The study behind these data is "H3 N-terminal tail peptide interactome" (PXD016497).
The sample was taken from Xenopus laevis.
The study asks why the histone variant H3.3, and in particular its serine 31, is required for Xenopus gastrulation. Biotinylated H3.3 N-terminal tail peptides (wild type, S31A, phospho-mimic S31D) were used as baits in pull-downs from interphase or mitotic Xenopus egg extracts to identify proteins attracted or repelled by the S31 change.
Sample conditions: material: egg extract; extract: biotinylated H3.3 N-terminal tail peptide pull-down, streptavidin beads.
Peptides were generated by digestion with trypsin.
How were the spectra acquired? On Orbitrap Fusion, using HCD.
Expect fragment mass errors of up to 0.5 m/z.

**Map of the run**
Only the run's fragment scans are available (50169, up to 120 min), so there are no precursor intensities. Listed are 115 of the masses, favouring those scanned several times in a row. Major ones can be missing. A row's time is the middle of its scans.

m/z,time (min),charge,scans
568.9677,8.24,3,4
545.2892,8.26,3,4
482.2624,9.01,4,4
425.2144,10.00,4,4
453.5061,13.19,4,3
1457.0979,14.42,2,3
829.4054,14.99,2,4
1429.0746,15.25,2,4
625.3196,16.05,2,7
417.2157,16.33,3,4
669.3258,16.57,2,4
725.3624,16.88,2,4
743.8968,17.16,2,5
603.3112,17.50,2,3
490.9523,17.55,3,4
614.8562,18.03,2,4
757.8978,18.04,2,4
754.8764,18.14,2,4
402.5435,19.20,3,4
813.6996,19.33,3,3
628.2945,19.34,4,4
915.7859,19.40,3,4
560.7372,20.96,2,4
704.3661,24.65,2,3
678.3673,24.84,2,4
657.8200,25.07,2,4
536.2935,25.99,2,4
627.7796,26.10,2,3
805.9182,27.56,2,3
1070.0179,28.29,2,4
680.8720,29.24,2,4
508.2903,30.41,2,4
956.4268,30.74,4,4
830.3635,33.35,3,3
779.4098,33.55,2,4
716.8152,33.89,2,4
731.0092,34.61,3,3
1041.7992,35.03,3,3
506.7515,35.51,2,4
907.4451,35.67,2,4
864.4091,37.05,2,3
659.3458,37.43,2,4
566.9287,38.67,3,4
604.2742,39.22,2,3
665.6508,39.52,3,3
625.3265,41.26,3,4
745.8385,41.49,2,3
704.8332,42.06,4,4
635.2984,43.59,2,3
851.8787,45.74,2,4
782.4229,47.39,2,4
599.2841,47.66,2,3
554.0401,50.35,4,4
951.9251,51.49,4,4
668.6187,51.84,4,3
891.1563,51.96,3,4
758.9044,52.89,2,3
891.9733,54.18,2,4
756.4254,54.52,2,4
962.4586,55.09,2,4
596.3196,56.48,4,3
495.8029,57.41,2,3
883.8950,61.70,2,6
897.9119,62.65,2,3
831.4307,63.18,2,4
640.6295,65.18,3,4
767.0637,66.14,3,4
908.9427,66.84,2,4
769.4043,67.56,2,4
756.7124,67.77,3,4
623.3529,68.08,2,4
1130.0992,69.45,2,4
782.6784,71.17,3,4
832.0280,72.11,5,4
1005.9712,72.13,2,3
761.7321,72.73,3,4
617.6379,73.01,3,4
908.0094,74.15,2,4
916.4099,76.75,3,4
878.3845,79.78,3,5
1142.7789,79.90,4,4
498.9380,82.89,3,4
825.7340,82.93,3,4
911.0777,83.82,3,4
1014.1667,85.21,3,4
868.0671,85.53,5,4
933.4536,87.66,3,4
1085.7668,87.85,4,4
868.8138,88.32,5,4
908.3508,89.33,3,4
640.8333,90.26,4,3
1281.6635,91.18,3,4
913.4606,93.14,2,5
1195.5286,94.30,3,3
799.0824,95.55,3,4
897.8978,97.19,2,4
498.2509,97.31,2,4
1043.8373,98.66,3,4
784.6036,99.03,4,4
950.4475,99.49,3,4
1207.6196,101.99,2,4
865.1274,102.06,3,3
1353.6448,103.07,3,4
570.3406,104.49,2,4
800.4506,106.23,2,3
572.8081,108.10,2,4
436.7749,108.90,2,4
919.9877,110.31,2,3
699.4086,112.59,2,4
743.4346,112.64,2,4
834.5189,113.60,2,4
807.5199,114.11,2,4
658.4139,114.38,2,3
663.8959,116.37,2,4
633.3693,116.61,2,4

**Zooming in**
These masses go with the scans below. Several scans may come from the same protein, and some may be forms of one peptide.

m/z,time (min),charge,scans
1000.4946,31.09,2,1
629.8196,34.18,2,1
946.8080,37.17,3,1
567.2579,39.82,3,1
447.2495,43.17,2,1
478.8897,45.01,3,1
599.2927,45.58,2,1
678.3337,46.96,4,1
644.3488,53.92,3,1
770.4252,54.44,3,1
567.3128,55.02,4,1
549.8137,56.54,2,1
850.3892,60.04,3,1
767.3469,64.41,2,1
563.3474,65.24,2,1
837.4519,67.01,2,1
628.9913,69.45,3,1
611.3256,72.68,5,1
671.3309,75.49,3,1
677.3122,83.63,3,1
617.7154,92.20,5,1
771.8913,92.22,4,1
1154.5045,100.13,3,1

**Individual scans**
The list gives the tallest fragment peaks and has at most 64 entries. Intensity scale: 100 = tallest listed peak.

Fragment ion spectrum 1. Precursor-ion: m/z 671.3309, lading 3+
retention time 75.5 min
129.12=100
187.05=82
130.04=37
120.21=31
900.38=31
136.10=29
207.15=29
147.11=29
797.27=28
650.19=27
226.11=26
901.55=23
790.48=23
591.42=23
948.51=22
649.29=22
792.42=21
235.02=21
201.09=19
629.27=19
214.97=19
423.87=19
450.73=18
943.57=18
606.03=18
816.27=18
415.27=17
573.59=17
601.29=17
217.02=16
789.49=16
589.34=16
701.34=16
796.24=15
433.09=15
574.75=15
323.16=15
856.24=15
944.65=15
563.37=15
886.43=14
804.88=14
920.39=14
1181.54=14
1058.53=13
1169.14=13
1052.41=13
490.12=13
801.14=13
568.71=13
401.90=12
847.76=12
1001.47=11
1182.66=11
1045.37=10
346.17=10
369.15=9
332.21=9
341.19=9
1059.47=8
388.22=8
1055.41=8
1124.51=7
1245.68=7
Peptide call: ESRAKGSGLILADCSM[Oxidation]TEK
Probability: 98%
Protein: G-protein coupled receptor family C group 6 member A (LOC108716157, A0A8J1KTX1)
What each peak is:
129.12=100 y1-H2O
187.05=82 b3²⁺
130.04=37 ?
120.21=31 ?
900.38=31 y8
136.10=29 ?
207.15=29 ?
147.11=29 y1
797.27=28 ?
650.19=27 b13²⁺
226.11=26 ?
901.55=23 ?
790.48=23 ?
591.42=23 ?
948.51=22 ?
649.29=22 ?
792.42=21 ?
235.02=21 ?
201.09=19 ?
629.27=19 b6
214.97=19 ?
423.87=19 ?
450.73=18 y8²⁺
943.57=18 ?
606.03=18 ?
816.27=18 ?
415.27=17 y7²⁺
573.59=17 ?
601.29=17 ?
217.02=16 b2
789.49=16 ?
589.34=16 ?
701.34=16 b14²⁺
796.24=15 ?
433.09=15 ?
574.75=15 ?
323.16=15 ?
856.24=15 ?
944.65=15 ?
563.37=15 ?
886.43=14 b9
804.88=14 ?
920.39=14 ?
1181.54=14 ?
1058.53=13 ?
1169.14=13 ?
1052.41=13 ?
490.12=13 ?
801.14=13 ?
568.71=13 ?
401.90=12 ?
847.76=12 ?
1001.47=11 ?
1182.66=11 ?
1045.37=10 ?
346.17=10 ?
369.15=9 ?
332.21=9 ?
341.19=9 ?
1059.47=8 ?
388.22=8 ?
1055.41=8 ?
1124.51=7 ?
1245.68=7 ?

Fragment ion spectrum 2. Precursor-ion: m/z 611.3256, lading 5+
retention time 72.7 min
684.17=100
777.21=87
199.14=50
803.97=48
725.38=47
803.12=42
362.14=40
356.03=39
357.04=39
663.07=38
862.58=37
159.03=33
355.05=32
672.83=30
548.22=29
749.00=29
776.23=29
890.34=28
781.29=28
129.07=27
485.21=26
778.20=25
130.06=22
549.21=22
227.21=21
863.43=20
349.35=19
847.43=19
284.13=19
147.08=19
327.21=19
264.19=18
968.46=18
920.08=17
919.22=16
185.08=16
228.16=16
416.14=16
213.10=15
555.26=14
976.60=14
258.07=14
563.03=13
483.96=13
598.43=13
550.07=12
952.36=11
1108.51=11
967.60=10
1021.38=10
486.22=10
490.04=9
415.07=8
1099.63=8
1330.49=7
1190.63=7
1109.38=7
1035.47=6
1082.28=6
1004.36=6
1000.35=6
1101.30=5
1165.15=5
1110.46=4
Peptide call: VDRLAGIINFQRPKDPNDLLNDWSQK
Probability: 99%
Protein: 26S proteasome non-ATPase regulatory subunit 12 (Psmd12, Q7ZTL2)
What each peak is:
684.17=100 b18³⁺
777.21=87 y6
199.14=50 ?
803.97=48 ?
725.38=47 b7
803.12=42 ?
362.14=40 y3
356.03=39 ?
357.04=39 ?
663.07=38 y5
862.58=37 b15²⁺
159.03=33 Imm-W
355.05=32 ?
672.83=30 ?
548.22=29 y4
749.00=29 ?
776.23=29 ?
890.34=28 y7
781.29=28 ?
129.07=27 y1-H2O
485.21=26 ?
778.20=25 y6 M+1
130.06=22 ?
549.21=22 ?
227.21=21 ?
863.43=20 ?
349.35=19 ?
847.43=19 ?
284.13=19 ?
147.08=19 y1
327.21=19 ?
264.19=18 ?
968.46=18 b17²⁺ or y16-H2O²⁺
920.08=17 ?
919.22=16 ?
185.08=16 ?
228.16=16 ?
416.14=16 ?
213.10=15 ?
555.26=14 b5
976.60=14 ?
258.07=14 y2-NH3
563.03=13 ?
483.96=13 ?
598.43=13 ?
550.07=12 ?
952.36=11 b9
1108.51=11 y18²⁺
967.60=10 ?
1021.38=10 ?
486.22=10 ?
490.04=9 ?
415.07=8 ?
1099.63=8 b10
1330.49=7 ?
1190.63=7 ?
1109.38=7 ?
1035.47=6 ?
1082.28=6 b19²⁺
1004.36=6 ?
1000.35=6 ?
1101.30=5 ?
1165.15=5 ?
1110.46=4 ?

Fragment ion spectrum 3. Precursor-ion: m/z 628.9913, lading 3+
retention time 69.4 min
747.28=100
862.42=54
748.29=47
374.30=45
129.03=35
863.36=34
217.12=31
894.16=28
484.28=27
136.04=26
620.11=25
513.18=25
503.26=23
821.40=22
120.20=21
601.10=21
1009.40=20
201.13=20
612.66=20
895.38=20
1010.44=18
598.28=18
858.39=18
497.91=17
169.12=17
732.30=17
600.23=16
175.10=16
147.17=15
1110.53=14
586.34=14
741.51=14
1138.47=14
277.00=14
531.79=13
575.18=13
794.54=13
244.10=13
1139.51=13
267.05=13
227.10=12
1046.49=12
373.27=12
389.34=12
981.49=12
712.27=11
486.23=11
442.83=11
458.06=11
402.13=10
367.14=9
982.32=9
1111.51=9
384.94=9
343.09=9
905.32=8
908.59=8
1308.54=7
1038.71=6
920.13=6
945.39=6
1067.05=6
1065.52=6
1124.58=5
Peptide call: LRVDYTGGFEPFNTLR
Probability: 99%
Protein: Double-strand break repair protein MRE11 (mre11, Q9W6K1)
What each peak is:
747.28=100 y6
862.42=54 b8
748.29=47 ?
374.30=45 y6²⁺
129.03=35 ?
863.36=34 b8 M+1
217.12=31 ?
894.16=28 ?
484.28=27 b4
136.04=26 Imm-Y
620.11=25 y11²⁺
513.18=25 ?
503.26=23 y4
821.40=22 ?
120.20=21 ?
601.10=21 ?
1009.40=20 b9
201.13=20 ?
612.66=20 ?
895.38=20 ?
1010.44=18 ?
598.28=18 ?
858.39=18 y7-H2O
497.91=17 ?
169.12=17 ?
732.30=17 ?
600.23=16 ?
175.10=16 y1
147.17=15 ?
1110.53=14 ?
586.34=14 ?
741.51=14 ?
1138.47=14 b10
277.00=14 ?
531.79=13 y9-H2O²⁺
575.18=13 ?
794.54=13 ?
244.10=13 ?
1139.51=13 b10 M+1
267.05=13 ?
227.10=12 ?
1046.49=12 ?
373.27=12 ?
389.34=12 ?
981.49=12 ?
712.27=11 ?
486.23=11 y4-NH3
442.83=11 ?
458.06=11 ?
402.13=10 ?
367.14=9 ?
982.32=9 ?
1111.51=9 ?
384.94=9 ?
343.09=9 ?
905.32=8 ?
908.59=8 ?
1308.54=7 ?
1038.71=6 ?
920.13=6 ?
945.39=6 ?
1067.05=6 ?
1065.52=6 ?
1124.58=5 ?

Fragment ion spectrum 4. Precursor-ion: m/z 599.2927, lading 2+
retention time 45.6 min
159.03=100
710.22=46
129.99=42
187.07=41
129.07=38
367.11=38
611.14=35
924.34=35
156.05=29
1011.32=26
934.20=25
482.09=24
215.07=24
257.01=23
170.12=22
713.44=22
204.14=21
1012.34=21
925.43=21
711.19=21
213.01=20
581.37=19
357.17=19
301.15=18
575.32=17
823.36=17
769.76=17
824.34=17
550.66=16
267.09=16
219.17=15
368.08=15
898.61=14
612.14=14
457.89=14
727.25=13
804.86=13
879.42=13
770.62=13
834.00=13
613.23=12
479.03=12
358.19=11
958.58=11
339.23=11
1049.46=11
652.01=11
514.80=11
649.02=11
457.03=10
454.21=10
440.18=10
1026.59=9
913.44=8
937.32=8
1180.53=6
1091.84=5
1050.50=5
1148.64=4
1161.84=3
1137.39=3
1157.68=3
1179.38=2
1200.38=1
Peptide call: WSTLVEDYGK
Probability: 99%
Protein: 26S proteasome non-ATPase regulatory subunit 12 (Psmd12, Q7ZTL2)
What each peak is:
159.03=100 ?
710.22=46 y6
129.99=42 y1-NH3
187.07=41 ?
129.07=38 y1-H2O
367.11=38 y3
611.14=35 y5
924.34=35 y8
156.05=29 ?
1011.32=26 y9
934.20=25 ?
482.09=24 y4
215.07=24 ?
257.01=23 ?
170.12=22 ?
713.44=22 ?
204.14=21 y2
1012.34=21 y9 M+1
925.43=21 y8 M+1
711.19=21 y6 M+1
213.01=20 ?
581.37=19 ?
357.17=19 ?
301.15=18 ?
575.32=17 ?
823.36=17 y7
769.76=17 ?
824.34=17 ?
550.66=16 ?
267.09=16 ?
219.17=15 ?
368.08=15 ?
898.61=14 ?
612.14=14 y5 M+1
457.89=14 ?
727.25=13 ?
804.86=13 ?
879.42=13 ?
770.62=13 ?
834.00=13 ?
613.23=12 ?
479.03=12 ?
358.19=11 ?
958.58=11 ?
339.23=11 ?
1049.46=11 ?
652.01=11 ?
514.80=11 ?
649.02=11 ?
457.03=10 ?
454.21=10 ?
440.18=10 ?
1026.59=9 ?
913.44=8 ?
937.32=8 ?
1180.53=6 ?
1091.84=5 ?
1050.50=5 ?
1148.64=4 ?
1161.84=3 ?
1137.39=3 ?
1157.68=3 ?
1179.38=2 ?
1200.38=1 ?

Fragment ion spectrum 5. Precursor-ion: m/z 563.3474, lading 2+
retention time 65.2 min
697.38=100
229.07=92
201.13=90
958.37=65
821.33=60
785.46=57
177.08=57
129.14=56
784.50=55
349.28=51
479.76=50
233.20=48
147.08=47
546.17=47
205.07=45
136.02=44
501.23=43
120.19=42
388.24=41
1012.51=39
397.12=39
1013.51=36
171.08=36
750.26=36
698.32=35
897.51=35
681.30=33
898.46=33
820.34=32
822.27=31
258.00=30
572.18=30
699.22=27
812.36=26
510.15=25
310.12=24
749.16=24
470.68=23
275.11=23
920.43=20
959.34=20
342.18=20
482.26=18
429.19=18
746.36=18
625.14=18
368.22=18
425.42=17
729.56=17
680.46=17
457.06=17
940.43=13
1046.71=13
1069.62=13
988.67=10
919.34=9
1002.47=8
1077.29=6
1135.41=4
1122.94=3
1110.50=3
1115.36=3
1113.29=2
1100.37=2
Peptide call: IDISPVLLQK
Probability: 99%
Protein: Double-strand break repair protein MRE11 (mre11, Q9W6K1)
What each peak is:
697.38=100 y6
229.07=92 b2
201.13=90 a2
958.37=65 ?
821.33=60 ?
785.46=57 ?
177.08=57 ?
129.14=56 ?
784.50=55 y7
349.28=51 y6²⁺
479.76=50 ?
233.20=48 ?
147.08=47 y1
546.17=47 ?
205.07=45 ?
136.02=44 ?
501.23=43 y4
120.19=42 ?
388.24=41 y3
1012.51=39 y9
397.12=39 ?
1013.51=36 ?
171.08=36 ?
750.26=36 ?
698.32=35 y6 M+1
897.51=35 y8
681.30=33 ?
898.46=33 ?
820.34=32 ?
822.27=31 ?
258.00=30 ?
572.18=30 ?
699.22=27 ?
812.36=26 ?
510.15=25 ?
310.12=24 ?
749.16=24 ?
470.68=23 ?
275.11=23 y2
920.43=20 ?
959.34=20 ?
342.18=20 b3
482.26=18 ?
429.19=18 b4
746.36=18 ?
625.14=18 ?
368.22=18 ?
425.42=17 ?
729.56=17 ?
680.46=17 y6-NH3
457.06=17 ?
940.43=13 ?
1046.71=13 ?
1069.62=13 ?
988.67=10 ?
919.34=9 ?
1002.47=8 ?
1077.29=6 ?
1135.41=4 ?
1122.94=3 ?
1110.50=3 ?
1115.36=3 ?
1113.29=2 ?
1100.37=2 ?

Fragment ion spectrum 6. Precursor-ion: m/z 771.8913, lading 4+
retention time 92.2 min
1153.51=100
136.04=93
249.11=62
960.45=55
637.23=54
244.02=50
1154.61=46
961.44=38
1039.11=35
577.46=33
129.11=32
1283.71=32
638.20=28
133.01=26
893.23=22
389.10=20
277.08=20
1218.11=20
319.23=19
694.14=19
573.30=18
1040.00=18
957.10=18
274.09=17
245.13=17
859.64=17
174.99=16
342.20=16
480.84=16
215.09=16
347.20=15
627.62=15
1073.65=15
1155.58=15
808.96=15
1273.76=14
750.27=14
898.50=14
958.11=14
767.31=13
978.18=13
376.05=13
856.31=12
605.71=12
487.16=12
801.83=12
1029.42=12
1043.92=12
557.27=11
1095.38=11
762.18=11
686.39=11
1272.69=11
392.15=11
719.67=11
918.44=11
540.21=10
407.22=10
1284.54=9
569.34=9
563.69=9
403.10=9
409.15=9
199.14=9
Peptide call: YLDQMEDLYEDFHIAKLPLLPHEVR
Probability: 99%
Protein: ATPase GET3 (get3, Q6GNQ1)
What each peak is:
1153.51=100 y19²⁺
136.04=93 Imm-Y
249.11=62 a2
960.45=55 y8
637.23=54 y5
244.02=50 ?
1154.61=46 ?
961.44=38 y8 M+1
1039.11=35 y17²⁺
577.46=33 ?
129.11=32 ?
1283.71=32 ?
638.20=28 y5 M+1
133.01=26 ?
893.23=22 y15²⁺
389.10=20 ?
277.08=20 b2
1218.11=20 y20²⁺
319.23=19 y5²⁺
694.14=19 ?
573.30=18 ?
1040.00=18 ?
957.10=18 ?
274.09=17 y2
245.13=17 ?
859.64=17 ?
174.99=16 y1
342.20=16 ?
480.84=16 y8²⁺
215.09=16 ?
347.20=15 ?
627.62=15 ?
1073.65=15 y9
1155.58=15 ?
808.96=15 ?
1273.76=14 ?
750.27=14 y6
898.50=14 ?
958.11=14 ?
767.31=13 precursor-H2O⁴⁺
978.18=13 ?
376.05=13 ?
856.31=12 ?
605.71=12 ?
487.16=12 ?
801.83=12 ?
1029.42=12 ?
1043.92=12 ?
557.27=11 ?
1095.38=11 y18²⁺
762.18=11 y13²⁺ or b6-H2O
686.39=11 ?
1272.69=11 y11
392.15=11 b3
719.67=11 ?
918.44=11 ?
540.21=10 y4
407.22=10 ?
1284.54=9 ?
569.34=9 ?
563.69=9 ?
403.10=9 y3
409.15=9 ?
199.14=9 ?

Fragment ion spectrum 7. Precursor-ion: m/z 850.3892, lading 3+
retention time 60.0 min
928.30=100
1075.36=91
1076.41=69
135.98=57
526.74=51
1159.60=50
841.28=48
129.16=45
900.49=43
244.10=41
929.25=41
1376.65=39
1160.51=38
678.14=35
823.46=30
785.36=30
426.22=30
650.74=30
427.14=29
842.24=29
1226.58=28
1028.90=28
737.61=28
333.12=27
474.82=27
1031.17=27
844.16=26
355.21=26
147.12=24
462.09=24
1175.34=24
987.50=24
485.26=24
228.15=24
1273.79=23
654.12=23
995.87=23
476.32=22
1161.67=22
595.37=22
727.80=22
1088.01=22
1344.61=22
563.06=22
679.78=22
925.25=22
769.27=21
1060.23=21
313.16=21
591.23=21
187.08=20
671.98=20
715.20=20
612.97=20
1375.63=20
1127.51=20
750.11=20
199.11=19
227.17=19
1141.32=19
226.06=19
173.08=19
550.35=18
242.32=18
Peptide call: ELREGSLDSTATDVFSYSEEGEK
Probability: 99%
Protein: 26S proteasome non-ATPase regulatory subunit 12 (Psmd12, Q7ZTL2)
What each peak is:
928.30=100 y8
1075.36=91 y9
1076.41=69 y9 M+1
135.98=57 Imm-Y
526.74=51 ?
1159.60=50 b11
841.28=48 y7
129.16=45 ?
900.49=43 b8
244.10=41 ?
929.25=41 y8 M+1
1376.65=39 ?
1160.51=38 b11 M+1
678.14=35 y6
823.46=30 ?
785.36=30 b7
426.22=30 ?
650.74=30 ?
427.14=29 ?
842.24=29 y7 M+1
1226.58=28 ?
1028.90=28 ?
737.61=28 ?
333.12=27 y3
474.82=27 ?
1031.17=27 ?
844.16=26 ?
355.21=26 ?
147.12=24 y1
462.09=24 y4
1175.34=24 ?
987.50=24 b9
485.26=24 ?
228.15=24 ?
1273.79=23 ?
654.12=23 ?
995.87=23 ?
476.32=22 ?
1161.67=22 ?
595.37=22 ?
727.80=22 ?
1088.01=22 ?
1344.61=22 ?
563.06=22 ?
679.78=22 b13-NH3²⁺ or b13-H2O²⁺
925.25=22 ?
769.27=21 ?
1060.23=21 ?
313.16=21 ?
591.23=21 y5
187.08=20 ?
671.98=20 ?
715.20=20 ?
612.97=20 ?
1375.63=20 b13
1127.51=20 ?
750.11=20 ?
199.11=19 ?
227.17=19 ?
1141.32=19 ?
226.06=19 ?
173.08=19 ?
550.35=18 ?
242.32=18 ?

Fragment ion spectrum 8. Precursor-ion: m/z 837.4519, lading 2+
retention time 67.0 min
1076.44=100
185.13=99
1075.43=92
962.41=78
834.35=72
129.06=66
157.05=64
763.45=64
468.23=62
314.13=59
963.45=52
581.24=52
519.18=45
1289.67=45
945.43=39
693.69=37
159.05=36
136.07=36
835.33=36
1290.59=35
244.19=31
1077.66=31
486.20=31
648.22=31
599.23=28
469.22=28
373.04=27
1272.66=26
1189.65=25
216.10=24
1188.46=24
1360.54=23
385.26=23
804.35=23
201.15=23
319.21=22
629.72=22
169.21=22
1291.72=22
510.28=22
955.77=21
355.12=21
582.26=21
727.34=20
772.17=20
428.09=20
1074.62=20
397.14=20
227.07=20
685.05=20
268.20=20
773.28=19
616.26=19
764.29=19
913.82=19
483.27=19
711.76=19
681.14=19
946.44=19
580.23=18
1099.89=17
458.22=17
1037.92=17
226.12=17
Peptide call: AIEATILQADESLTAK
Probability: 99%
Protein: GB1/RHD3-type G domain-containing protein (Q6DCG7)
What each peak is:
1076.44=100 ?
185.13=99 b2
1075.43=92 y10
962.41=78 y9
834.35=72 y8
129.06=66 y1-H2O
157.05=64 a2
763.45=64 y7
468.23=62 b5-H2O
314.13=59 b3
963.45=52 y9 M+1
581.24=52 b6-H2O
519.18=45 y5
1289.67=45 y12
945.43=39 ?
693.69=37 ?
159.05=36 ?
136.07=36 ?
835.33=36 y8 M+1
1290.59=35 y12 M+1
244.19=31 ?
1077.66=31 ?
486.20=31 b5
648.22=31 y6
599.23=28 b6
469.22=28 ?
373.04=27 ?
1272.66=26 y12-NH3
1189.65=25 ?
216.10=24 ?
1188.46=24 y11
1360.54=23 y13
385.26=23 b4
804.35=23 ?
201.15=23 y2-NH3
319.21=22 y3
629.72=22 ?
169.21=22 ?
1291.72=22 ?
510.28=22 ?
955.77=21 ?
355.12=21 ?
582.26=21 b6-H2O M+1
727.34=20 ?
772.17=20 ?
428.09=20 ?
1074.62=20 ?
397.14=20 ?
227.07=20 ?
685.05=20 ?
268.20=20 ?
773.28=19 ?
616.26=19 ?
764.29=19 y7 M+1
913.82=19 ?
483.27=19 ?
711.76=19 ?
681.14=19 y13²⁺
946.44=19 ?
580.23=18 ?
1099.89=17 ?
458.22=17 a5
1037.92=17 ?
226.12=17 ?

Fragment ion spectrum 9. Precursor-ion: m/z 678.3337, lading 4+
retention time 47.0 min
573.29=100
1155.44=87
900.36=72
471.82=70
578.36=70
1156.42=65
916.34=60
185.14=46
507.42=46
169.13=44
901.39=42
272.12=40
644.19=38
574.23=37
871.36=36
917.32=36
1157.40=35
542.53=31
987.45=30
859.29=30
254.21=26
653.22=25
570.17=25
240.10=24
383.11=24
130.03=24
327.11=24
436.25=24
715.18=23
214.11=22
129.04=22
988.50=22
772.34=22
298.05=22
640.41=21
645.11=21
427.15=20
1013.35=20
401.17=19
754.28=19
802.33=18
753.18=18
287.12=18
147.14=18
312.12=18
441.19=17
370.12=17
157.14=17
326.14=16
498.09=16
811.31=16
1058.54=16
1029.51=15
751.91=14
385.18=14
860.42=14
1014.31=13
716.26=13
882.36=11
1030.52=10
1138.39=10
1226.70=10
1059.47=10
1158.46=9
Peptide call: LASMPSGGAVAAAAGGGSAAPAAGGSAAPAEEK
Probability: 99%
Protein: Large ribosomal subunit protein P2 (rplp2.S, Q6GQC6)
What each peak is:
573.29=100 y5
1155.44=87 y13
900.36=72 ?
471.82=70 ?
578.36=70 y13²⁺ or b14²⁺
1156.42=65 y13 M+1
916.34=60 y10
185.14=46 b2
507.42=46 ?
169.13=44 ?
901.39=42 ?
272.12=40 b3
644.19=38 y6 or b7
574.23=37 y5 M+1
871.36=36 b10
917.32=36 y10 M+1
1157.40=35 ?
542.53=31 ?
987.45=30 y11
859.29=30 y9
254.21=26 ?
653.22=25 ?
570.17=25 ?
240.10=24 ?
383.11=24 ?
130.03=24 y1-NH3
327.11=24 ?
436.25=24 ?
715.18=23 y7
214.11=22 ?
129.04=22 y1-H2O
988.50=22 y11 M+1
772.34=22 b9
298.05=22 ?
640.41=21 ?
645.11=21 ?
427.15=20 ?
1013.35=20 b12
401.17=19 ?
754.28=19 b9-H2O
802.33=18 y8
753.18=18 ?
287.12=18 y5²⁺
147.14=18 y1
312.12=18 ?
441.19=17 ?
370.12=17 ?
157.14=17 a2
326.14=16 ?
498.09=16 ?
811.31=16 ?
1058.54=16 y12
1029.51=15 ?
751.91=14 ?
385.18=14 b4-H2O
860.42=14 y9 M+1
1014.31=13 b12 M+1
716.26=13 y7 M+1
882.36=11 ?
1030.52=10 ?
1138.39=10 ?
1226.70=10 ?
1059.47=10 y12 M+1
1158.46=9 ?

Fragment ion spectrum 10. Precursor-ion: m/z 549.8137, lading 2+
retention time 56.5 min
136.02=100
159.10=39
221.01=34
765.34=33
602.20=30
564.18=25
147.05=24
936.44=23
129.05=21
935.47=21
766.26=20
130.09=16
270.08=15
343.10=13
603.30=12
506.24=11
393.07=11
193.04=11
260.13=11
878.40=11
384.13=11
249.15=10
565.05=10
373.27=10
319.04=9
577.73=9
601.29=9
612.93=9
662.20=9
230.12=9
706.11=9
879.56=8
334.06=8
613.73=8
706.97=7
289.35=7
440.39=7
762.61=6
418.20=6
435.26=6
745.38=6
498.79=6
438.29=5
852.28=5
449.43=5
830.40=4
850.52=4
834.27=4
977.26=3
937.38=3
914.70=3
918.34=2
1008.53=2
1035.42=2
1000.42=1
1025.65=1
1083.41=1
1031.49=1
Peptide call: YGLYTQLLK
Probability: 99%
Protein: 1,4-alpha-glucan-branching enzyme (gbe1.L, Q6DFJ1)
What each peak is:
136.02=100 ?
159.10=39 ?
221.01=34 b2
765.34=33 y6
602.20=30 y5
564.18=25 ?
147.05=24 y1
936.44=23 ?
129.05=21 y1-H2O
935.47=21 y8
766.26=20 y6 M+1
130.09=16 ?
270.08=15 ?
343.10=13 ?
603.30=12 y5 M+1
506.24=11 ?
393.07=11 ?
193.04=11 a2
260.13=11 y2
878.40=11 y7
384.13=11 ?
249.15=10 ?
565.05=10 ?
373.27=10 y3
319.04=9 ?
577.73=9 ?
601.29=9 ?
612.93=9 ?
662.20=9 ?
230.12=9 ?
706.11=9 ?
879.56=8 ?
334.06=8 b3
613.73=8 ?
706.97=7 ?
289.35=7 ?
440.39=7 ?
762.61=6 ?
418.20=6 ?
435.26=6 ?
745.38=6 ?
498.79=6 ?
438.29=5 ?
852.28=5 ?
449.43=5 ?
830.40=4 ?
850.52=4 ?
834.27=4 ?
977.26=3 ?
937.38=3 ?
914.70=3 ?
918.34=2 ?
1008.53=2 ?
1035.42=2 ?
1000.42=1 ?
1025.65=1 ?
1083.41=1 ?
1031.49=1 ?

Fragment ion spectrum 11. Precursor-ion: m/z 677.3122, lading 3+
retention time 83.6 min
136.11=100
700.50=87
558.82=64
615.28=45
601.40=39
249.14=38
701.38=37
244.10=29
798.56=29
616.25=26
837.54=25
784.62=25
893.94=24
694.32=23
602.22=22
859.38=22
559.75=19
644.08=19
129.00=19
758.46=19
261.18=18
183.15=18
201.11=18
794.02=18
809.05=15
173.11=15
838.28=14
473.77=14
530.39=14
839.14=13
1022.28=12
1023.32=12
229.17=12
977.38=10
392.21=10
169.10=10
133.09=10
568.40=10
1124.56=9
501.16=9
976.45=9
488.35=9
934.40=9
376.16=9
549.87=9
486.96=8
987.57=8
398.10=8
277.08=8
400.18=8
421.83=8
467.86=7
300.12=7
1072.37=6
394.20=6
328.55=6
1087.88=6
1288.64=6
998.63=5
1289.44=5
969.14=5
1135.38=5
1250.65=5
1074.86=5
Relative to scan 6, this peptide measures about 1054.62 Da lighter. The peaks in common include scan 6's b2 and b3. Shifted by that mass, divided by the ion's charge: that scan's y18²⁺ to 568.40 (y9²⁺ here).
Peptide call: YLDQMEDLYEDFHIAK
Probability: 99%
Protein: ATPase GET3 (get3, Q6GNQ1)
What each peak is:
136.11=100 Imm-Y
700.50=87 ?
558.82=64 ?
615.28=45 y5
601.40=39 ?
249.14=38 a2
701.38=37 ?
244.10=29 ?
798.56=29 ?
616.25=26 ?
837.54=25 ?
784.62=25 ?
893.94=24 ?
694.32=23 ?
602.22=22 ?
859.38=22 y7
559.75=19 ?
644.08=19 ?
129.00=19 ?
758.46=19 ?
261.18=18 ?
183.15=18 ?
201.11=18 y2-NH3
794.02=18 ?
809.05=15 ?
173.11=15 ?
838.28=14 ?
473.77=14 ?
530.39=14 ?
839.14=13 ?
1022.28=12 ?
1023.32=12 ?
229.17=12 ?
977.38=10 ?
392.21=10 b3
169.10=10 ?
133.09=10 ?
568.40=10 y9²⁺
1124.56=9 ?
501.16=9 ?
976.45=9 ?
488.35=9 ?
934.40=9 ?
376.16=9 ?
549.87=9 ?
486.96=8 ?
987.57=8 ?
398.10=8 ?
277.08=8 b2
400.18=8 ?
421.83=8 ?
467.86=7 ?
300.12=7 ?
1072.37=6 ?
394.20=6 ?
328.55=6 ?
1087.88=6 ?
1288.64=6 ?
998.63=5 ?
1289.44=5 ?
969.14=5 ?
1135.38=5 y9
1250.65=5 y10
1074.86=5 ?

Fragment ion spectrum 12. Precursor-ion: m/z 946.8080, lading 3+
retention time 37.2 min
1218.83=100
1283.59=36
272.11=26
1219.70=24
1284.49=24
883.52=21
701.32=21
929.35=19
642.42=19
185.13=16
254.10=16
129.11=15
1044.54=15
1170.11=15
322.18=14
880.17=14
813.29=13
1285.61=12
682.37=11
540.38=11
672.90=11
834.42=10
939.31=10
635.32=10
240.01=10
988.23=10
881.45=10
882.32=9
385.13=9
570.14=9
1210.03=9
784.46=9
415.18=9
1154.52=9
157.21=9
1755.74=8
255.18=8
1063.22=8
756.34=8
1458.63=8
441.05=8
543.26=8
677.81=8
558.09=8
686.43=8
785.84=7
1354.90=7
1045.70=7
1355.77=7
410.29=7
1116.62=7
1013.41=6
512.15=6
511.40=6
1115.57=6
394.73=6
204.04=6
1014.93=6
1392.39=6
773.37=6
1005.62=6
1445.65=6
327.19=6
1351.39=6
Compared with scan 9, the neutral mass is about 128.10 Da heavier. Shared peaks include that scan's b2, b3 and b12. Moved by the same mass: that scan's y10 to 1044.54 (y11 here), y11 to 1115.57 (y12 here), y13 to 1283.59 (y14 here).
Peptide call: LASMPSGGAVAAAAGGGSAAPAAGGSAAPAEEKK
Probability: 90%
Protein: Large ribosomal subunit protein P2 (rplp2.S, Q6GQC6)
What each peak is:
1218.83=100 y30²⁺
1283.59=36 y14
272.11=26 b3
1219.70=24 ?
1284.49=24 y14 M+1
883.52=21 ?
701.32=21 y6 or b8
929.35=19 ?
642.42=19 y14²⁺
185.13=16 b2
254.10=16 b3-H2O
129.11=15 y1-H2O
1044.54=15 y11
1170.11=15 y29²⁺
322.18=14 ?
880.17=14 ?
813.29=13 ?
1285.61=12 ?
682.37=11 ?
540.38=11 ?
672.90=11 ?
834.42=10 ?
939.31=10 ?
635.32=10 b16²⁺
240.01=10 ?
988.23=10 ?
881.45=10 ?
882.32=9 ?
385.13=9 b4-H2O
570.14=9 ?
1210.03=9 ?
784.46=9 ?
415.18=9 ?
1154.52=9 ?
157.21=9 ?
1755.74=8 ?
255.18=8 ?
1063.22=8 ?
756.34=8 ?
1458.63=8 ?
441.05=8 ?
543.26=8 ?
677.81=8 y15²⁺
558.09=8 ?
686.43=8 ?
785.84=7 y18²⁺
1354.90=7 ?
1045.70=7 y11 M+1
1355.77=7 ?
410.29=7 ?
1116.62=7 ?
1013.41=6 b12
512.15=6 ?
511.40=6 ?
1115.57=6 y12
394.73=6 ?
204.04=6 ?
1014.93=6 ?
1392.39=6 ?
773.37=6 ?
1005.62=6 ?
1445.65=6 ?
327.19=6 ?
1351.39=6 ?

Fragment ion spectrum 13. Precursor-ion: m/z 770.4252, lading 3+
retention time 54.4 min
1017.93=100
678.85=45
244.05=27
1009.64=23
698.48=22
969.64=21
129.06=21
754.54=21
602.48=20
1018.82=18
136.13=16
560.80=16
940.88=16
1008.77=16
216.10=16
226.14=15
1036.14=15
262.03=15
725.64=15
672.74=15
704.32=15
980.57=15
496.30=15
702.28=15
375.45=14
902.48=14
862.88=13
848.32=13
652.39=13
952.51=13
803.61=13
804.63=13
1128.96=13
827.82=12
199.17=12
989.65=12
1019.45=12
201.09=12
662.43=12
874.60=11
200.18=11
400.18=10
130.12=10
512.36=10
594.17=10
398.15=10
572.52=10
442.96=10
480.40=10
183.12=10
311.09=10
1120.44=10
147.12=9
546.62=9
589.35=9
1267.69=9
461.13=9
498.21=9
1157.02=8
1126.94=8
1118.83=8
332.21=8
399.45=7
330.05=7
Peptide call: VRHIENLEEFQLVLKEAGGK
Probability: 99%
Protein: MGC80314 protein (XB5909790.S, Q6GQ64)
What each peak is:
1017.93=100 ?
678.85=45 ?
244.05=27 y3-NH3
1009.64=23 ?
698.48=22 b11²⁺
969.64=21 ?
129.06=21 y1-H2O or b2²⁺
754.54=21 ?
602.48=20 ?
1018.82=18 ?
136.13=16 ?
560.80=16 b9²⁺
940.88=16 ?
1008.77=16 ?
216.10=16 ?
226.14=15 ?
1036.14=15 ?
262.03=15 ?
725.64=15 ?
672.74=15 ?
704.32=15 ?
980.57=15 b16-H2O²⁺
496.30=15 b8²⁺
702.28=15 y7
375.45=14 b6²⁺
902.48=14 y16²⁺
862.88=13 ?
848.32=13 ?
652.39=13 ?
952.51=13 ?
803.61=13 ?
804.63=13 ?
1128.96=13 ?
827.82=12 ?
199.17=12 ?
989.65=12 b16²⁺
1019.45=12 ?
201.09=12 ?
662.43=12 ?
874.60=11 ?
200.18=11 ?
400.18=10 ?
130.12=10 ?
512.36=10 ?
594.17=10 ?
398.15=10 ?
572.52=10 ?
442.96=10 ?
480.40=10 ?
183.12=10 ?
311.09=10 ?
1120.44=10 b9
147.12=9 y1
546.62=9 ?
589.35=9 y6
1267.69=9 b10
461.13=9 y5
498.21=9 ?
1157.02=8 ?
1126.94=8 ?
1118.83=8 ?
332.21=8 y4
399.45=7 ?
330.05=7 ?

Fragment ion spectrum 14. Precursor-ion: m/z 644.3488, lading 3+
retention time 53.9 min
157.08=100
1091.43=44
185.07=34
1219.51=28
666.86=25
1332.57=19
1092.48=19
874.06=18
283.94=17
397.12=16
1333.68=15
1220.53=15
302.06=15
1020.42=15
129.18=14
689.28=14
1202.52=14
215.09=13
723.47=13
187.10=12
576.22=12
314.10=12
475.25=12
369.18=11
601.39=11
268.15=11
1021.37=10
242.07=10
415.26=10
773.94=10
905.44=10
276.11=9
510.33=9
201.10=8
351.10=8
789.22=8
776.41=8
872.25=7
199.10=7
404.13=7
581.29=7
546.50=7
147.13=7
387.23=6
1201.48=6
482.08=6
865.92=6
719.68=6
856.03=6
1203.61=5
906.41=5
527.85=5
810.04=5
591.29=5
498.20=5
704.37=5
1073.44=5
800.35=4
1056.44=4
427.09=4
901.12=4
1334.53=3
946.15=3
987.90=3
Compared with scan 8, the neutral mass is about 257.14 Da heavier. Recurring here: scan 8's b2 and b3. Shifted by that mass: scan 8's y3 to 576.22 (y5 here), y5 to 776.41 (y7 here), y6 to 905.44 (y8 here), y7 to 1020.42 (y9 here), y8 to 1091.43 (y10 here).
Peptide call: AIEATILQADESLTAKEK
Probability: 99%
Protein: GB1/RHD3-type G domain-containing protein (Q6DCG7)
What each peak is:
157.08=100 a2
1091.43=44 y10
185.07=34 b2
1219.51=28 y11
666.86=25 y12²⁺
1332.57=19 y12
1092.48=19 y10 M+1
874.06=18 y16²⁺
283.94=17 ?
397.12=16 ?
1333.68=15 y12 M+1
1220.53=15 y11 M+1
302.06=15 ?
1020.42=15 y9
129.18=14 ?
689.28=14 y6
1202.52=14 y11-NH3
215.09=13 ?
723.47=13 y13²⁺
187.10=12 ?
576.22=12 y5
314.10=12 b3
475.25=12 y4
369.18=11 ?
601.39=11 y11-H2O²⁺
268.15=11 ?
1021.37=10 y9 M+1
242.07=10 ?
415.26=10 ?
773.94=10 y14²⁺
905.44=10 y8
276.11=9 y2
510.33=9 ?
201.10=8 ?
351.10=8 ?
789.22=8 ?
776.41=8 y7
872.25=7 ?
199.10=7 ?
404.13=7 y3
581.29=7 b6-H2O
546.50=7 ?
147.13=7 y1
387.23=6 y3-NH3
1201.48=6 y11-H2O
482.08=6 ?
865.92=6 ?
719.68=6 ?
856.03=6 ?
1203.61=5 y11-NH3 M+1
906.41=5 y8 M+1
527.85=5 ?
810.04=5 ?
591.29=5 ?
498.20=5 ?
704.37=5 ?
1073.44=5 y10-H2O
800.35=4 y15-H2O²⁺
1056.44=4 ?
427.09=4 ?
901.12=4 ?
1334.53=3 ?
946.15=3 ?
987.90=3 ?

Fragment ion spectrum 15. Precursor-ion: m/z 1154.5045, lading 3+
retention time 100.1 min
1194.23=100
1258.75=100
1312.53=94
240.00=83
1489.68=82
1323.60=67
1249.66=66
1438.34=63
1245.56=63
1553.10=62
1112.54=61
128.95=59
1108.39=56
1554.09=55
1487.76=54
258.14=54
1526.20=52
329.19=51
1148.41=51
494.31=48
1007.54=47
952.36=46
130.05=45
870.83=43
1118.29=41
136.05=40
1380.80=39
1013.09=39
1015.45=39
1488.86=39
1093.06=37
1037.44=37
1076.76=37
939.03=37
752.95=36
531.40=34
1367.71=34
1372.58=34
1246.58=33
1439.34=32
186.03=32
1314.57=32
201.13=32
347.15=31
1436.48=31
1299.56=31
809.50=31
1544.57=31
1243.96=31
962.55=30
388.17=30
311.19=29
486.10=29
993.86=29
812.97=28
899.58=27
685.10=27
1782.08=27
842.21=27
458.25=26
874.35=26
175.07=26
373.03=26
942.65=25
Peptide call: LSGVETDDEEYAEFEEMLEHAQTAQDFATR
Probability: 99%
Protein: Vacuole membrane protein 1 (vmp1, Q6INE8)
What each peak is:
1194.23=100 y20²⁺
1258.75=100 y21²⁺
1312.53=94 ?
240.00=83 ?
1489.68=82 ?
1323.60=67 ?
1249.66=66 ?
1438.34=63 y24²⁺
1245.56=63 y11
1553.10=62 y26²⁺
1112.54=61 y19²⁺
128.95=59 ?
1108.39=56 y10
1554.09=55 ?
1487.76=54 y13
258.14=54 b3
1526.20=52 ?
329.19=51 ?
1148.41=51 ?
494.31=48 y4
1007.54=47 ?
952.36=46 ?
130.05=45 ?
870.83=43 ?
1118.29=41 ?
136.05=40 Imm-Y
1380.80=39 y23²⁺
1013.09=39 ?
1015.45=39 ?
1488.86=39 ?
1093.06=37 ?
1037.44=37 y9
1076.76=37 y18²⁺
939.03=37 y16²⁺
752.95=36 ?
531.40=34 ?
1367.71=34 ?
1372.58=34 ?
1246.58=33 y11 M+1
1439.34=32 ?
186.03=32 ?
1314.57=32 ?
201.13=32 b2
347.15=31 y3
1436.48=31 ?
1299.56=31 ?
809.50=31 ?
1544.57=31 ?
1243.96=31 ?
962.55=30 ?
388.17=30 ?
311.19=29 ?
486.10=29 b5
993.86=29 ?
812.97=28 ?
899.58=27 ?
685.10=27 ?
1782.08=27 ?
842.21=27 ?
458.25=26 a5
874.35=26 y15²⁺
175.07=26 y1
373.03=26 ?
942.65=25 ?

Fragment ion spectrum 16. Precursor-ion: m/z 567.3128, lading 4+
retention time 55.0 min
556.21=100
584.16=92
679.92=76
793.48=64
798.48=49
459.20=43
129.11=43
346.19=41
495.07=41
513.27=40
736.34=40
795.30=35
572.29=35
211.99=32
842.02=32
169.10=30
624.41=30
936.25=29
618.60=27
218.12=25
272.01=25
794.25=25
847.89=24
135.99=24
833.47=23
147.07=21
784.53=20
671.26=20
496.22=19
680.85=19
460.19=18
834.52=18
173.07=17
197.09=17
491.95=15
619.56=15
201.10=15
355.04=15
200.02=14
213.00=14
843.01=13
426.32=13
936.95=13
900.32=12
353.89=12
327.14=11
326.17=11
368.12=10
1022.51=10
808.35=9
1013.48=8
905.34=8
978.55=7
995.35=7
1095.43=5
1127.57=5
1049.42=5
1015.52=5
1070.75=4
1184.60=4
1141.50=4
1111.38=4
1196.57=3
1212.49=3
Peptide call: RDPGSAPNLGDRVPYVIIGAAK
Probability: 99%
Protein: DNA polymerase (pold1.L, Q642R8)
What each peak is:
556.21=100 ?
584.16=92 b6
679.92=76 y13²⁺
793.48=64 y15²⁺
798.48=49 b15²⁺
459.20=43 y5
129.11=43 a1 or y1-H2O
346.19=41 y4
495.07=41 ?
513.27=40 b5
736.34=40 y14²⁺
795.30=35 b8
572.29=35 y6
211.99=32 ?
842.02=32 y16²⁺
169.10=30 ?
624.41=30 ?
936.25=29 ?
618.60=27 b12²⁺
218.12=25 y2
272.01=25 b2
794.25=25 ?
847.89=24 b16²⁺
135.99=24 Imm-Y
833.47=23 ?
147.07=21 y1
784.53=20 y15-H2O²⁺
671.26=20 ?
496.22=19 ?
680.85=19 ?
460.19=18 ?
834.52=18 ?
173.07=17 ?
197.09=17 ?
491.95=15 ?
619.56=15 ?
201.10=15 y2-NH3
355.04=15 ?
200.02=14 y2-H2O
213.00=14 ?
843.01=13 ?
426.32=13 ?
936.95=13 ?
900.32=12 ?
353.89=12 ?
327.14=11 ?
326.17=11 ?
368.12=10 ?
1022.51=10 ?
808.35=9 ?
1013.48=8 y10-NH3
905.34=8 ?
978.55=7 ?
995.35=7 ?
1095.43=5 ?
1127.57=5 ?
1049.42=5 ?
1015.52=5 ?
1070.75=4 ?
1184.60=4 ?
1141.50=4 ?
1111.38=4 ?
1196.57=3 ?
1212.49=3 ?

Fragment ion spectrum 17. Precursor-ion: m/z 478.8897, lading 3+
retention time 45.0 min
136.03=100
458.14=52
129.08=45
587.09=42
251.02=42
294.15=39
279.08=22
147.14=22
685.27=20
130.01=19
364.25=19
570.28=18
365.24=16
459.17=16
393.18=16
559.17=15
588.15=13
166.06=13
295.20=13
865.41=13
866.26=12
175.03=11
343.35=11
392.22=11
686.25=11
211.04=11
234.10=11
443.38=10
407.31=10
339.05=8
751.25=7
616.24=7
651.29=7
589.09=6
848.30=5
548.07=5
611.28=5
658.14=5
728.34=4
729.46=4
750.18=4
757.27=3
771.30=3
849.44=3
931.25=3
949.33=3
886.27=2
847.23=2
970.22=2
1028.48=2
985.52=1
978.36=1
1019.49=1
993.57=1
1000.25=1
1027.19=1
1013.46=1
Peptide call: ARDDEYDYLFK
Probability: 99%
Protein: small monomeric GTPase (rab11b.L, A0A974I0Y5)
What each peak is:
136.03=100 Imm-Y
458.14=52 b4
129.08=45 y1-H2O
587.09=42 b5
251.02=42 ?
294.15=39 y2
279.08=22 ?
147.14=22 y1
685.27=20 y5
130.01=19 ?
364.25=19 ?
570.28=18 y4
365.24=16 ?
459.17=16 b4 M+1
393.18=16 ?
559.17=15 ?
588.15=13 b5 M+1
166.06=13 ?
295.20=13 ?
865.41=13 b7
866.26=12 ?
175.03=11 ?
343.35=11 y5²⁺
392.22=11 ?
686.25=11 y5 M+1
211.04=11 b2-NH3
234.10=11 ?
443.38=10 ?
407.31=10 y3
339.05=8 ?
751.25=7 ?
616.24=7 ?
651.29=7 ?
589.09=6 ?
848.30=5 ?
548.07=5 ?
611.28=5 ?
658.14=5 ?
728.34=4 ?
729.46=4 ?
750.18=4 b6
757.27=3 ?
771.30=3 ?
849.44=3 ?
931.25=3 ?
949.33=3 ?
886.27=2 ?
847.23=2 b7-H2O
970.22=2 ?
1028.48=2 b8
985.52=1 ?
978.36=1 ?
1019.49=1 ?
993.57=1 ?
1000.25=1 ?
1027.19=1 ?
1013.46=1 ?

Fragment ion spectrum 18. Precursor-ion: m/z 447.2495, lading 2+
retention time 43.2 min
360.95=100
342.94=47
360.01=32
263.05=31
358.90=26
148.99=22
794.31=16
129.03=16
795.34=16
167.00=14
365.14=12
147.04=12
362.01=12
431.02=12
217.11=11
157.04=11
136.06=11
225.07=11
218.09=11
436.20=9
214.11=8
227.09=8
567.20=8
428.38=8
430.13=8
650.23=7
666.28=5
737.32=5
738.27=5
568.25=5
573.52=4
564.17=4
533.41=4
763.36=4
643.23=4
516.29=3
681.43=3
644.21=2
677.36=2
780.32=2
Peptide call: VGGLMAFAK
Probability: 99%
Protein: DNA polymerase (pold1.L, Q642R8)
What each peak is:
360.95=100 ?
342.94=47 ?
360.01=32 ?
263.05=31 ?
358.90=26 ?
148.99=22 ?
794.31=16 y8
129.03=16 a2 or y1-H2O
795.34=16 ?
167.00=14 ?
365.14=12 y3
147.04=12 y1
362.01=12 ?
431.02=12 ?
217.11=11 ?
157.04=11 b2
136.06=11 ?
225.07=11 ?
218.09=11 y2
436.20=9 y4
214.11=8 b3
227.09=8 ?
567.20=8 y5
428.38=8 ?
430.13=8 a5
650.23=7 ?
666.28=5 ?
737.32=5 y7
738.27=5 ?
568.25=5 ?
573.52=4 ?
564.17=4 ?
533.41=4 ?
763.36=4 ?
643.23=4 ?
516.29=3 ?
681.43=3 ?
644.21=2 ?
677.36=2 ?
780.32=2 ?

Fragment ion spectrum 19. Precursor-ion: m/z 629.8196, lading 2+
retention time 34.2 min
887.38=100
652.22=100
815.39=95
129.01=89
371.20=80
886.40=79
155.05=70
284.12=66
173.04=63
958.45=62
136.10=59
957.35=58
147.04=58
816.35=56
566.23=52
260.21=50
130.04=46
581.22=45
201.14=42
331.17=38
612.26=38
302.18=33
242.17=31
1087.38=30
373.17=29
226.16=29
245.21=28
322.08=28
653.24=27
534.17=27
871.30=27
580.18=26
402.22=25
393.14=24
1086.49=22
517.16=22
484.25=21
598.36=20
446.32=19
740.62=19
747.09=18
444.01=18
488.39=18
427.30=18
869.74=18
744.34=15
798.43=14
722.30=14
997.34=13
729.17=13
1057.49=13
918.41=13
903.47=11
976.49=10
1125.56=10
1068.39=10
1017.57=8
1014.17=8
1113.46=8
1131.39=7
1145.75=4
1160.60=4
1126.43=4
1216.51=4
Peptide call: ATEAAYASYALK
Probability: 99%
Protein: RNA-binding protein 14 (rbm14.L, Q32N78)
What each peak is:
887.38=100 ?
652.22=100 y6
815.39=95 y7
129.01=89 y1-H2O
371.20=80 ?
886.40=79 y8
155.05=70 b2-H2O
284.12=66 b3-H2O
173.04=63 b2
958.45=62 ?
136.10=59 Imm-Y
957.35=58 y9
147.04=58 y1
816.35=56 y7 M+1
566.23=52 ?
260.21=50 y2
130.04=46 ?
581.22=45 y5
201.14=42 ?
331.17=38 y3
612.26=38 ?
302.18=33 b3
242.17=31 y2-H2O
1087.38=30 ?
373.17=29 b4
226.16=29 ?
245.21=28 ?
322.08=28 ?
653.24=27 y6 M+1
534.17=27 ?
871.30=27 ?
580.18=26 ?
402.22=25 ?
393.14=24 ?
1086.49=22 y10
517.16=22 ?
484.25=21 ?
598.36=20 ?
446.32=19 ?
740.62=19 ?
747.09=18 ?
444.01=18 b5
488.39=18 ?
427.30=18 ?
869.74=18 ?
744.34=15 ?
798.43=14 y7-NH3
722.30=14 ?
997.34=13 ?
729.17=13 ?
1057.49=13 ?
918.41=13 ?
903.47=11 ?
976.49=10 ?
1125.56=10 ?
1068.39=10 y10-H2O
1017.57=8 ?
1014.17=8 ?
1113.46=8 ?
1131.39=7 ?
1145.75=4 ?
1160.60=4 ?
1126.43=4 ?
1216.51=4 ?

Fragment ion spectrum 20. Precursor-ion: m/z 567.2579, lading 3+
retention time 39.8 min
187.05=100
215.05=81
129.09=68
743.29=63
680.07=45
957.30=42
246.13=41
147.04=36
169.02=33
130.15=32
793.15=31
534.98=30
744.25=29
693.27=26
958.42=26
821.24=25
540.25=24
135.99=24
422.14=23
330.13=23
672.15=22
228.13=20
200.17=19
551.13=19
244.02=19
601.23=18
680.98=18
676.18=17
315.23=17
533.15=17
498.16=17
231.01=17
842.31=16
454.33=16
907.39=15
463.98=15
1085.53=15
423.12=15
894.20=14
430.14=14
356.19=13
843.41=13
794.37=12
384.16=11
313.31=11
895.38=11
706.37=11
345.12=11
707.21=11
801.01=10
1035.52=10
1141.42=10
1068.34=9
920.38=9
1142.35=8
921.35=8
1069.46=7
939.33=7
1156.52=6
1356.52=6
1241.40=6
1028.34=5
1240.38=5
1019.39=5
Peptide call: VDVDDAQDVAAHCDVK
Probability: 99%
Protein: MGC80314 protein (XB5909790.S, Q6GQ64)
What each peak is:
187.05=100 a2
215.05=81 b2
129.09=68 y1-H2O
743.29=63 y7 or b7
680.07=45 ?
957.30=42 y9 or b9
246.13=41 y2
147.04=36 y1
169.02=33 ?
130.15=32 ?
793.15=31 ?
534.98=30 ?
744.25=29 ?
693.27=26 ?
958.42=26 ?
821.24=25 ?
540.25=24 ?
135.99=24 ?
422.14=23 y8²⁺
330.13=23 ?
672.15=22 y6
228.13=20 y2-H2O
200.17=19 ?
551.13=19 ?
244.02=19 ?
601.23=18 y5
680.98=18 ?
676.18=17 ?
315.23=17 ?
533.15=17 ?
498.16=17 ?
231.01=17 ?
842.31=16 y8
454.33=16 ?
907.39=15 ?
463.98=15 ?
1085.53=15 y10
423.12=15 ?
894.20=14 ?
430.14=14 b8²⁺
356.19=13 ?
843.41=13 ?
794.37=12 ?
384.16=11 ?
313.31=11 ?
895.38=11 ?
706.37=11 ?
345.12=11 ?
707.21=11 ?
801.01=10 y15²⁺
1035.52=10 ?
1141.42=10 ?
1068.34=9 ?
920.38=9 ?
1142.35=8 ?
921.35=8 ?
1069.46=7 ?
939.33=7 ?
1156.52=6 y11
1356.52=6 ?
1241.40=6 ?
1028.34=5 b10
1240.38=5 ?
1019.39=5 ?

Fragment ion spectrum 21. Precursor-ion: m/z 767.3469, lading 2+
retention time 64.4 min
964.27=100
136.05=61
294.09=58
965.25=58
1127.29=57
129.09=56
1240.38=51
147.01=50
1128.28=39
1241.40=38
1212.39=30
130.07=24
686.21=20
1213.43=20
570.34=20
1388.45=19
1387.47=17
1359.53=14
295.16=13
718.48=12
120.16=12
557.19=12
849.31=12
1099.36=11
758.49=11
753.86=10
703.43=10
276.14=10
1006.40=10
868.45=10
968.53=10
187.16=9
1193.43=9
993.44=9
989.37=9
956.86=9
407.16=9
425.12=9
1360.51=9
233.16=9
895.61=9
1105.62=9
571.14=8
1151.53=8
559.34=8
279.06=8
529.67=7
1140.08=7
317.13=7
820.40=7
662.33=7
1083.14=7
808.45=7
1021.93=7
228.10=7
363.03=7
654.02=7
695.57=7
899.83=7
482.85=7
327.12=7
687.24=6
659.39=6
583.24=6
Against scan 17, this peptide measures about 99.03 Da heavier. Recurring here: that scan's y1, y2, y3 and y4. Moved by the same mass: that scan's b4 to 557.19 (b5 here), b5 to 686.21 (b6 here), b6 to 849.31 (b7 here), b7 to 964.27 (b8 here), b8 to 1127.29 (b9 here).
Peptide call: [Acetyl]-GARDDEYDYLFK
Probability: 99%
Protein: small monomeric GTPase (rab11b.L, A0A974I0Y5)
What each peak is:
964.27=100 b8
136.05=61 Imm-Y
294.09=58 y2
965.25=58 b8 M+1
1127.29=57 b9
129.09=56 y1-H2O
1240.38=51 b10
147.01=50 y1
1128.28=39 b9 M+1
1241.40=38 b10 M+1
1212.39=30 ?
130.07=24 ?
686.21=20 b6
1213.43=20 ?
570.34=20 y4
1388.45=19 b11 M+1
1387.47=17 b11
1359.53=14 a11
295.16=13 ?
718.48=12 ?
120.16=12 Imm-F
557.19=12 b5
849.31=12 b7
1099.36=11 a9
758.49=11 precursor-H2O²⁺
753.86=10 ?
703.43=10 ?
276.14=10 y2-H2O
1006.40=10 ?
868.45=10 ?
968.53=10 ?
187.16=9 ?
1193.43=9 ?
993.44=9 ?
989.37=9 ?
956.86=9 ?
407.16=9 y3
425.12=9 b4-NH3
1360.51=9 ?
233.16=9 ?
895.61=9 ?
1105.62=9 ?
571.14=8 y4 M+1
1151.53=8 ?
559.34=8 ?
279.06=8 ?
529.67=7 ?
1140.08=7 ?
317.13=7 ?
820.40=7 ?
662.33=7 ?
1083.14=7 ?
808.45=7 ?
1021.93=7 ?
228.10=7 ?
363.03=7 ?
654.02=7 ?
695.57=7 ?
899.83=7 ?
482.85=7 ?
327.12=7 b3
687.24=6 b6 M+1
659.39=6 ?
583.24=6 ?

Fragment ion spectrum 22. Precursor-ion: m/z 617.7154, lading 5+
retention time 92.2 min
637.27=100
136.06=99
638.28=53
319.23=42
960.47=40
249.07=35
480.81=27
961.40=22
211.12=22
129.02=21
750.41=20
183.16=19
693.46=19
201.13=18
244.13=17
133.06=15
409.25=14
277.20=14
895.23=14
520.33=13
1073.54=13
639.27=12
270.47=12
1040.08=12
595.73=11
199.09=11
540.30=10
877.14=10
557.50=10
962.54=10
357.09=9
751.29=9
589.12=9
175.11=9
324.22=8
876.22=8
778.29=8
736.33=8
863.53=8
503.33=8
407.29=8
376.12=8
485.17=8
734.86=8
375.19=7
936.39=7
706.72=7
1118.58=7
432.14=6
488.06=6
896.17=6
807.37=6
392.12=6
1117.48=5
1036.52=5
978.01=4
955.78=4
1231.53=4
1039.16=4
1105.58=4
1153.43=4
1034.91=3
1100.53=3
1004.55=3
The same neutral mass as scan 6, at another charge and at about the same time. Recurring here: scan 6's y4, y5, y5²⁺, y6, y8, y8²⁺, y9 and y17²⁺.
Peptide call: YLDQMEDLYEDFHIAKLPLLPHEVR
Probability: 99%
Protein: ATPase GET3 (get3, Q6GNQ1)
What each peak is:
637.27=100 y5
136.06=99 Imm-Y
638.28=53 y5 M+1
319.23=42 y5²⁺
960.47=40 y8
249.07=35 a2
480.81=27 y8²⁺
961.40=22 y8 M+1
211.12=22 ?
129.02=21 ?
750.41=20 y6
183.16=19 ?
693.46=19 y12²⁺
201.13=18 ?
244.13=17 ?
133.06=15 ?
409.25=14 ?
277.20=14 b2
895.23=14 b7
520.33=13 ?
1073.54=13 y9
639.27=12 ?
270.47=12 ?
1040.08=12 ?
595.73=11 y15³⁺
199.09=11 ?
540.30=10 y4
877.14=10 ?
557.50=10 y14³⁺
962.54=10 ?
357.09=9 ?
751.29=9 y6 M+1
589.12=9 ?
175.11=9 y1
324.22=8 ?
876.22=8 ?
778.29=8 ?
736.33=8 ?
863.53=8 y7
503.33=8 ?
407.29=8 ?
376.12=8 ?
485.17=8 ?
734.86=8 ?
375.19=7 ?
936.39=7 ?
706.72=7 ?
1118.58=7 ?
432.14=6 y7²⁺
488.06=6 ?
896.17=6 b7 M+1
807.37=6 ?
392.12=6 b3
1117.48=5 ?
1036.52=5 ?
978.01=4 ?
955.78=4 ?
1231.53=4 ?
1039.16=4 y17²⁺
1105.58=4 ?
1153.43=4 b9-H2O
1034.91=3 ?
1100.53=3 ?
1004.55=3 ?

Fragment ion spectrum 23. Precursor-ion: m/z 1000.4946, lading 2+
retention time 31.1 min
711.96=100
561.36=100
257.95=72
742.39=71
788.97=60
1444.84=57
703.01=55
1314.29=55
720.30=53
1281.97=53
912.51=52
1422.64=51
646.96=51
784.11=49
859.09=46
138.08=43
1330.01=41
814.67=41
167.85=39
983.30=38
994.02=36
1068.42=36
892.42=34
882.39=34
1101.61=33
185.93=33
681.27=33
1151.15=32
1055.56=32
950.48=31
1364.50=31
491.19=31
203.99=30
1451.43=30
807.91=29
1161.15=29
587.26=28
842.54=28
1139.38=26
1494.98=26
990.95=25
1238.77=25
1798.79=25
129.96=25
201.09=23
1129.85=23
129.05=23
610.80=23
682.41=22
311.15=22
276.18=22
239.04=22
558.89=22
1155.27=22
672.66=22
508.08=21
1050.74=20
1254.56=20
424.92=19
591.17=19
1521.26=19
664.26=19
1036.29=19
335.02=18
Peptide call: unidentified

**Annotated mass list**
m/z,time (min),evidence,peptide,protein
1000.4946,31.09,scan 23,unknown,-
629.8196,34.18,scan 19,ATEAAYASYALK,rbm14.L
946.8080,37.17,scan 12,LASMPSGGAVAAAAGGGSAAPAAGGSAAPAEEKK,rplp2.S
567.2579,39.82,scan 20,VDVDDAQDVAAHCDVK,MGC80314 protein (Q6GQ64)
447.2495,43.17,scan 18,VGGLMAFAK,pold1.L
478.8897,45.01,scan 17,ARDDEYDYLFK,rab11b.L
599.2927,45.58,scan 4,WSTLVEDYGK,Psmd12
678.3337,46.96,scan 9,LASMPSGGAVAAAAGGGSAAPAAGGSAAPAEEK,rplp2.S
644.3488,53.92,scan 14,AIEATILQADESLTAKEK,GB1/RHD3-type G domain-containing protein (Q6DCG7)
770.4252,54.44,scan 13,VRHIENLEEFQLVLKEAGGK,MGC80314 protein (Q6GQ64)
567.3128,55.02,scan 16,RDPGSAPNLGDRVPYVIIGAAK,pold1.L
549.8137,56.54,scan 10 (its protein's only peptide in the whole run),YGLYTQLLK,gbe1.L (rests on one peptide)
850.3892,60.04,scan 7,ELREGSLDSTATDVFSYSEEGEK,Psmd12
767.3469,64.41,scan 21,[Acetyl]-GARDDEYDYLFK,rab11b.L
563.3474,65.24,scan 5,IDISPVLLQK,mre11
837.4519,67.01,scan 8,AIEATILQADESLTAK,GB1/RHD3-type G domain-containing protein (Q6DCG7)
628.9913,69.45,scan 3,LRVDYTGGFEPFNTLR,mre11
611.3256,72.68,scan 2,VDRLAGIINFQRPKDPNDLLNDWSQK,Psmd12
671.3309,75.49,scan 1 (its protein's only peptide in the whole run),ESRAKGSGLILADCSM[Oxidation]TEK,G-protein coupled receptor family C group 6 member A (A0A8J1KTX1) (rests on one peptide)
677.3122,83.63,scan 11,YLDQMEDLYEDFHIAK,get3
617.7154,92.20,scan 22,YLDQMEDLYEDFHIAKLPLLPHEVR,get3
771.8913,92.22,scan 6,YLDQMEDLYEDFHIAKLPLLPHEVR,get3
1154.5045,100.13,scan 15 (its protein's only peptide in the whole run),LSGVETDDEEYAEFEEMLEHAQTAQDFATR,vmp1 (rests on one peptide)

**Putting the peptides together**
- Scans 2, 4 and 7: 3 peptides of 26S proteasome non-ATPase regulatory subunit 12 (Psmd12, Q7ZTL2). These scans cover residues 329-361 and 418-443 of its 468 residues.
- Scans 3 and 5: 2 peptides of Double-strand break repair protein MRE11 (mre11, Q9W6K1). These scans cover residues 163-172 and 366-381 of its 711 residues.
- Scans 6, 11 and 22: 2 peptides of ATPase GET3 (get3, Q6GNQ1). These scans cover residues 296-320 of its 342 residues.
- Scans 8 and 14: 2 peptides of GB1/RHD3-type G domain-containing protein (Q6DCG7). These scans cover residues 470-487 of its 587 residues.
- Scans 9 and 12: 2 peptides of Large ribosomal subunit protein P2 (rplp2.S, Q6GQC6). These scans cover residues 62-95 of its 115 residues.
- Scans 13 and 20: 2 peptides of MGC80314 protein (XB5909790.S, Q6GQ64). These scans cover residues 2-21 and 57-72 of its 105 residues.
- Scans 16 and 18: 2 peptides of DNA polymerase (pold1.L, Q642R8). These scans cover residues 915-936 and 1004-1012 of its 1109 residues.
- Scans 17 and 21: 2 peptides of small monomeric GTPase (rab11b.L, A0A974I0Y5). These scans cover residues 2-13 of its 218 residues.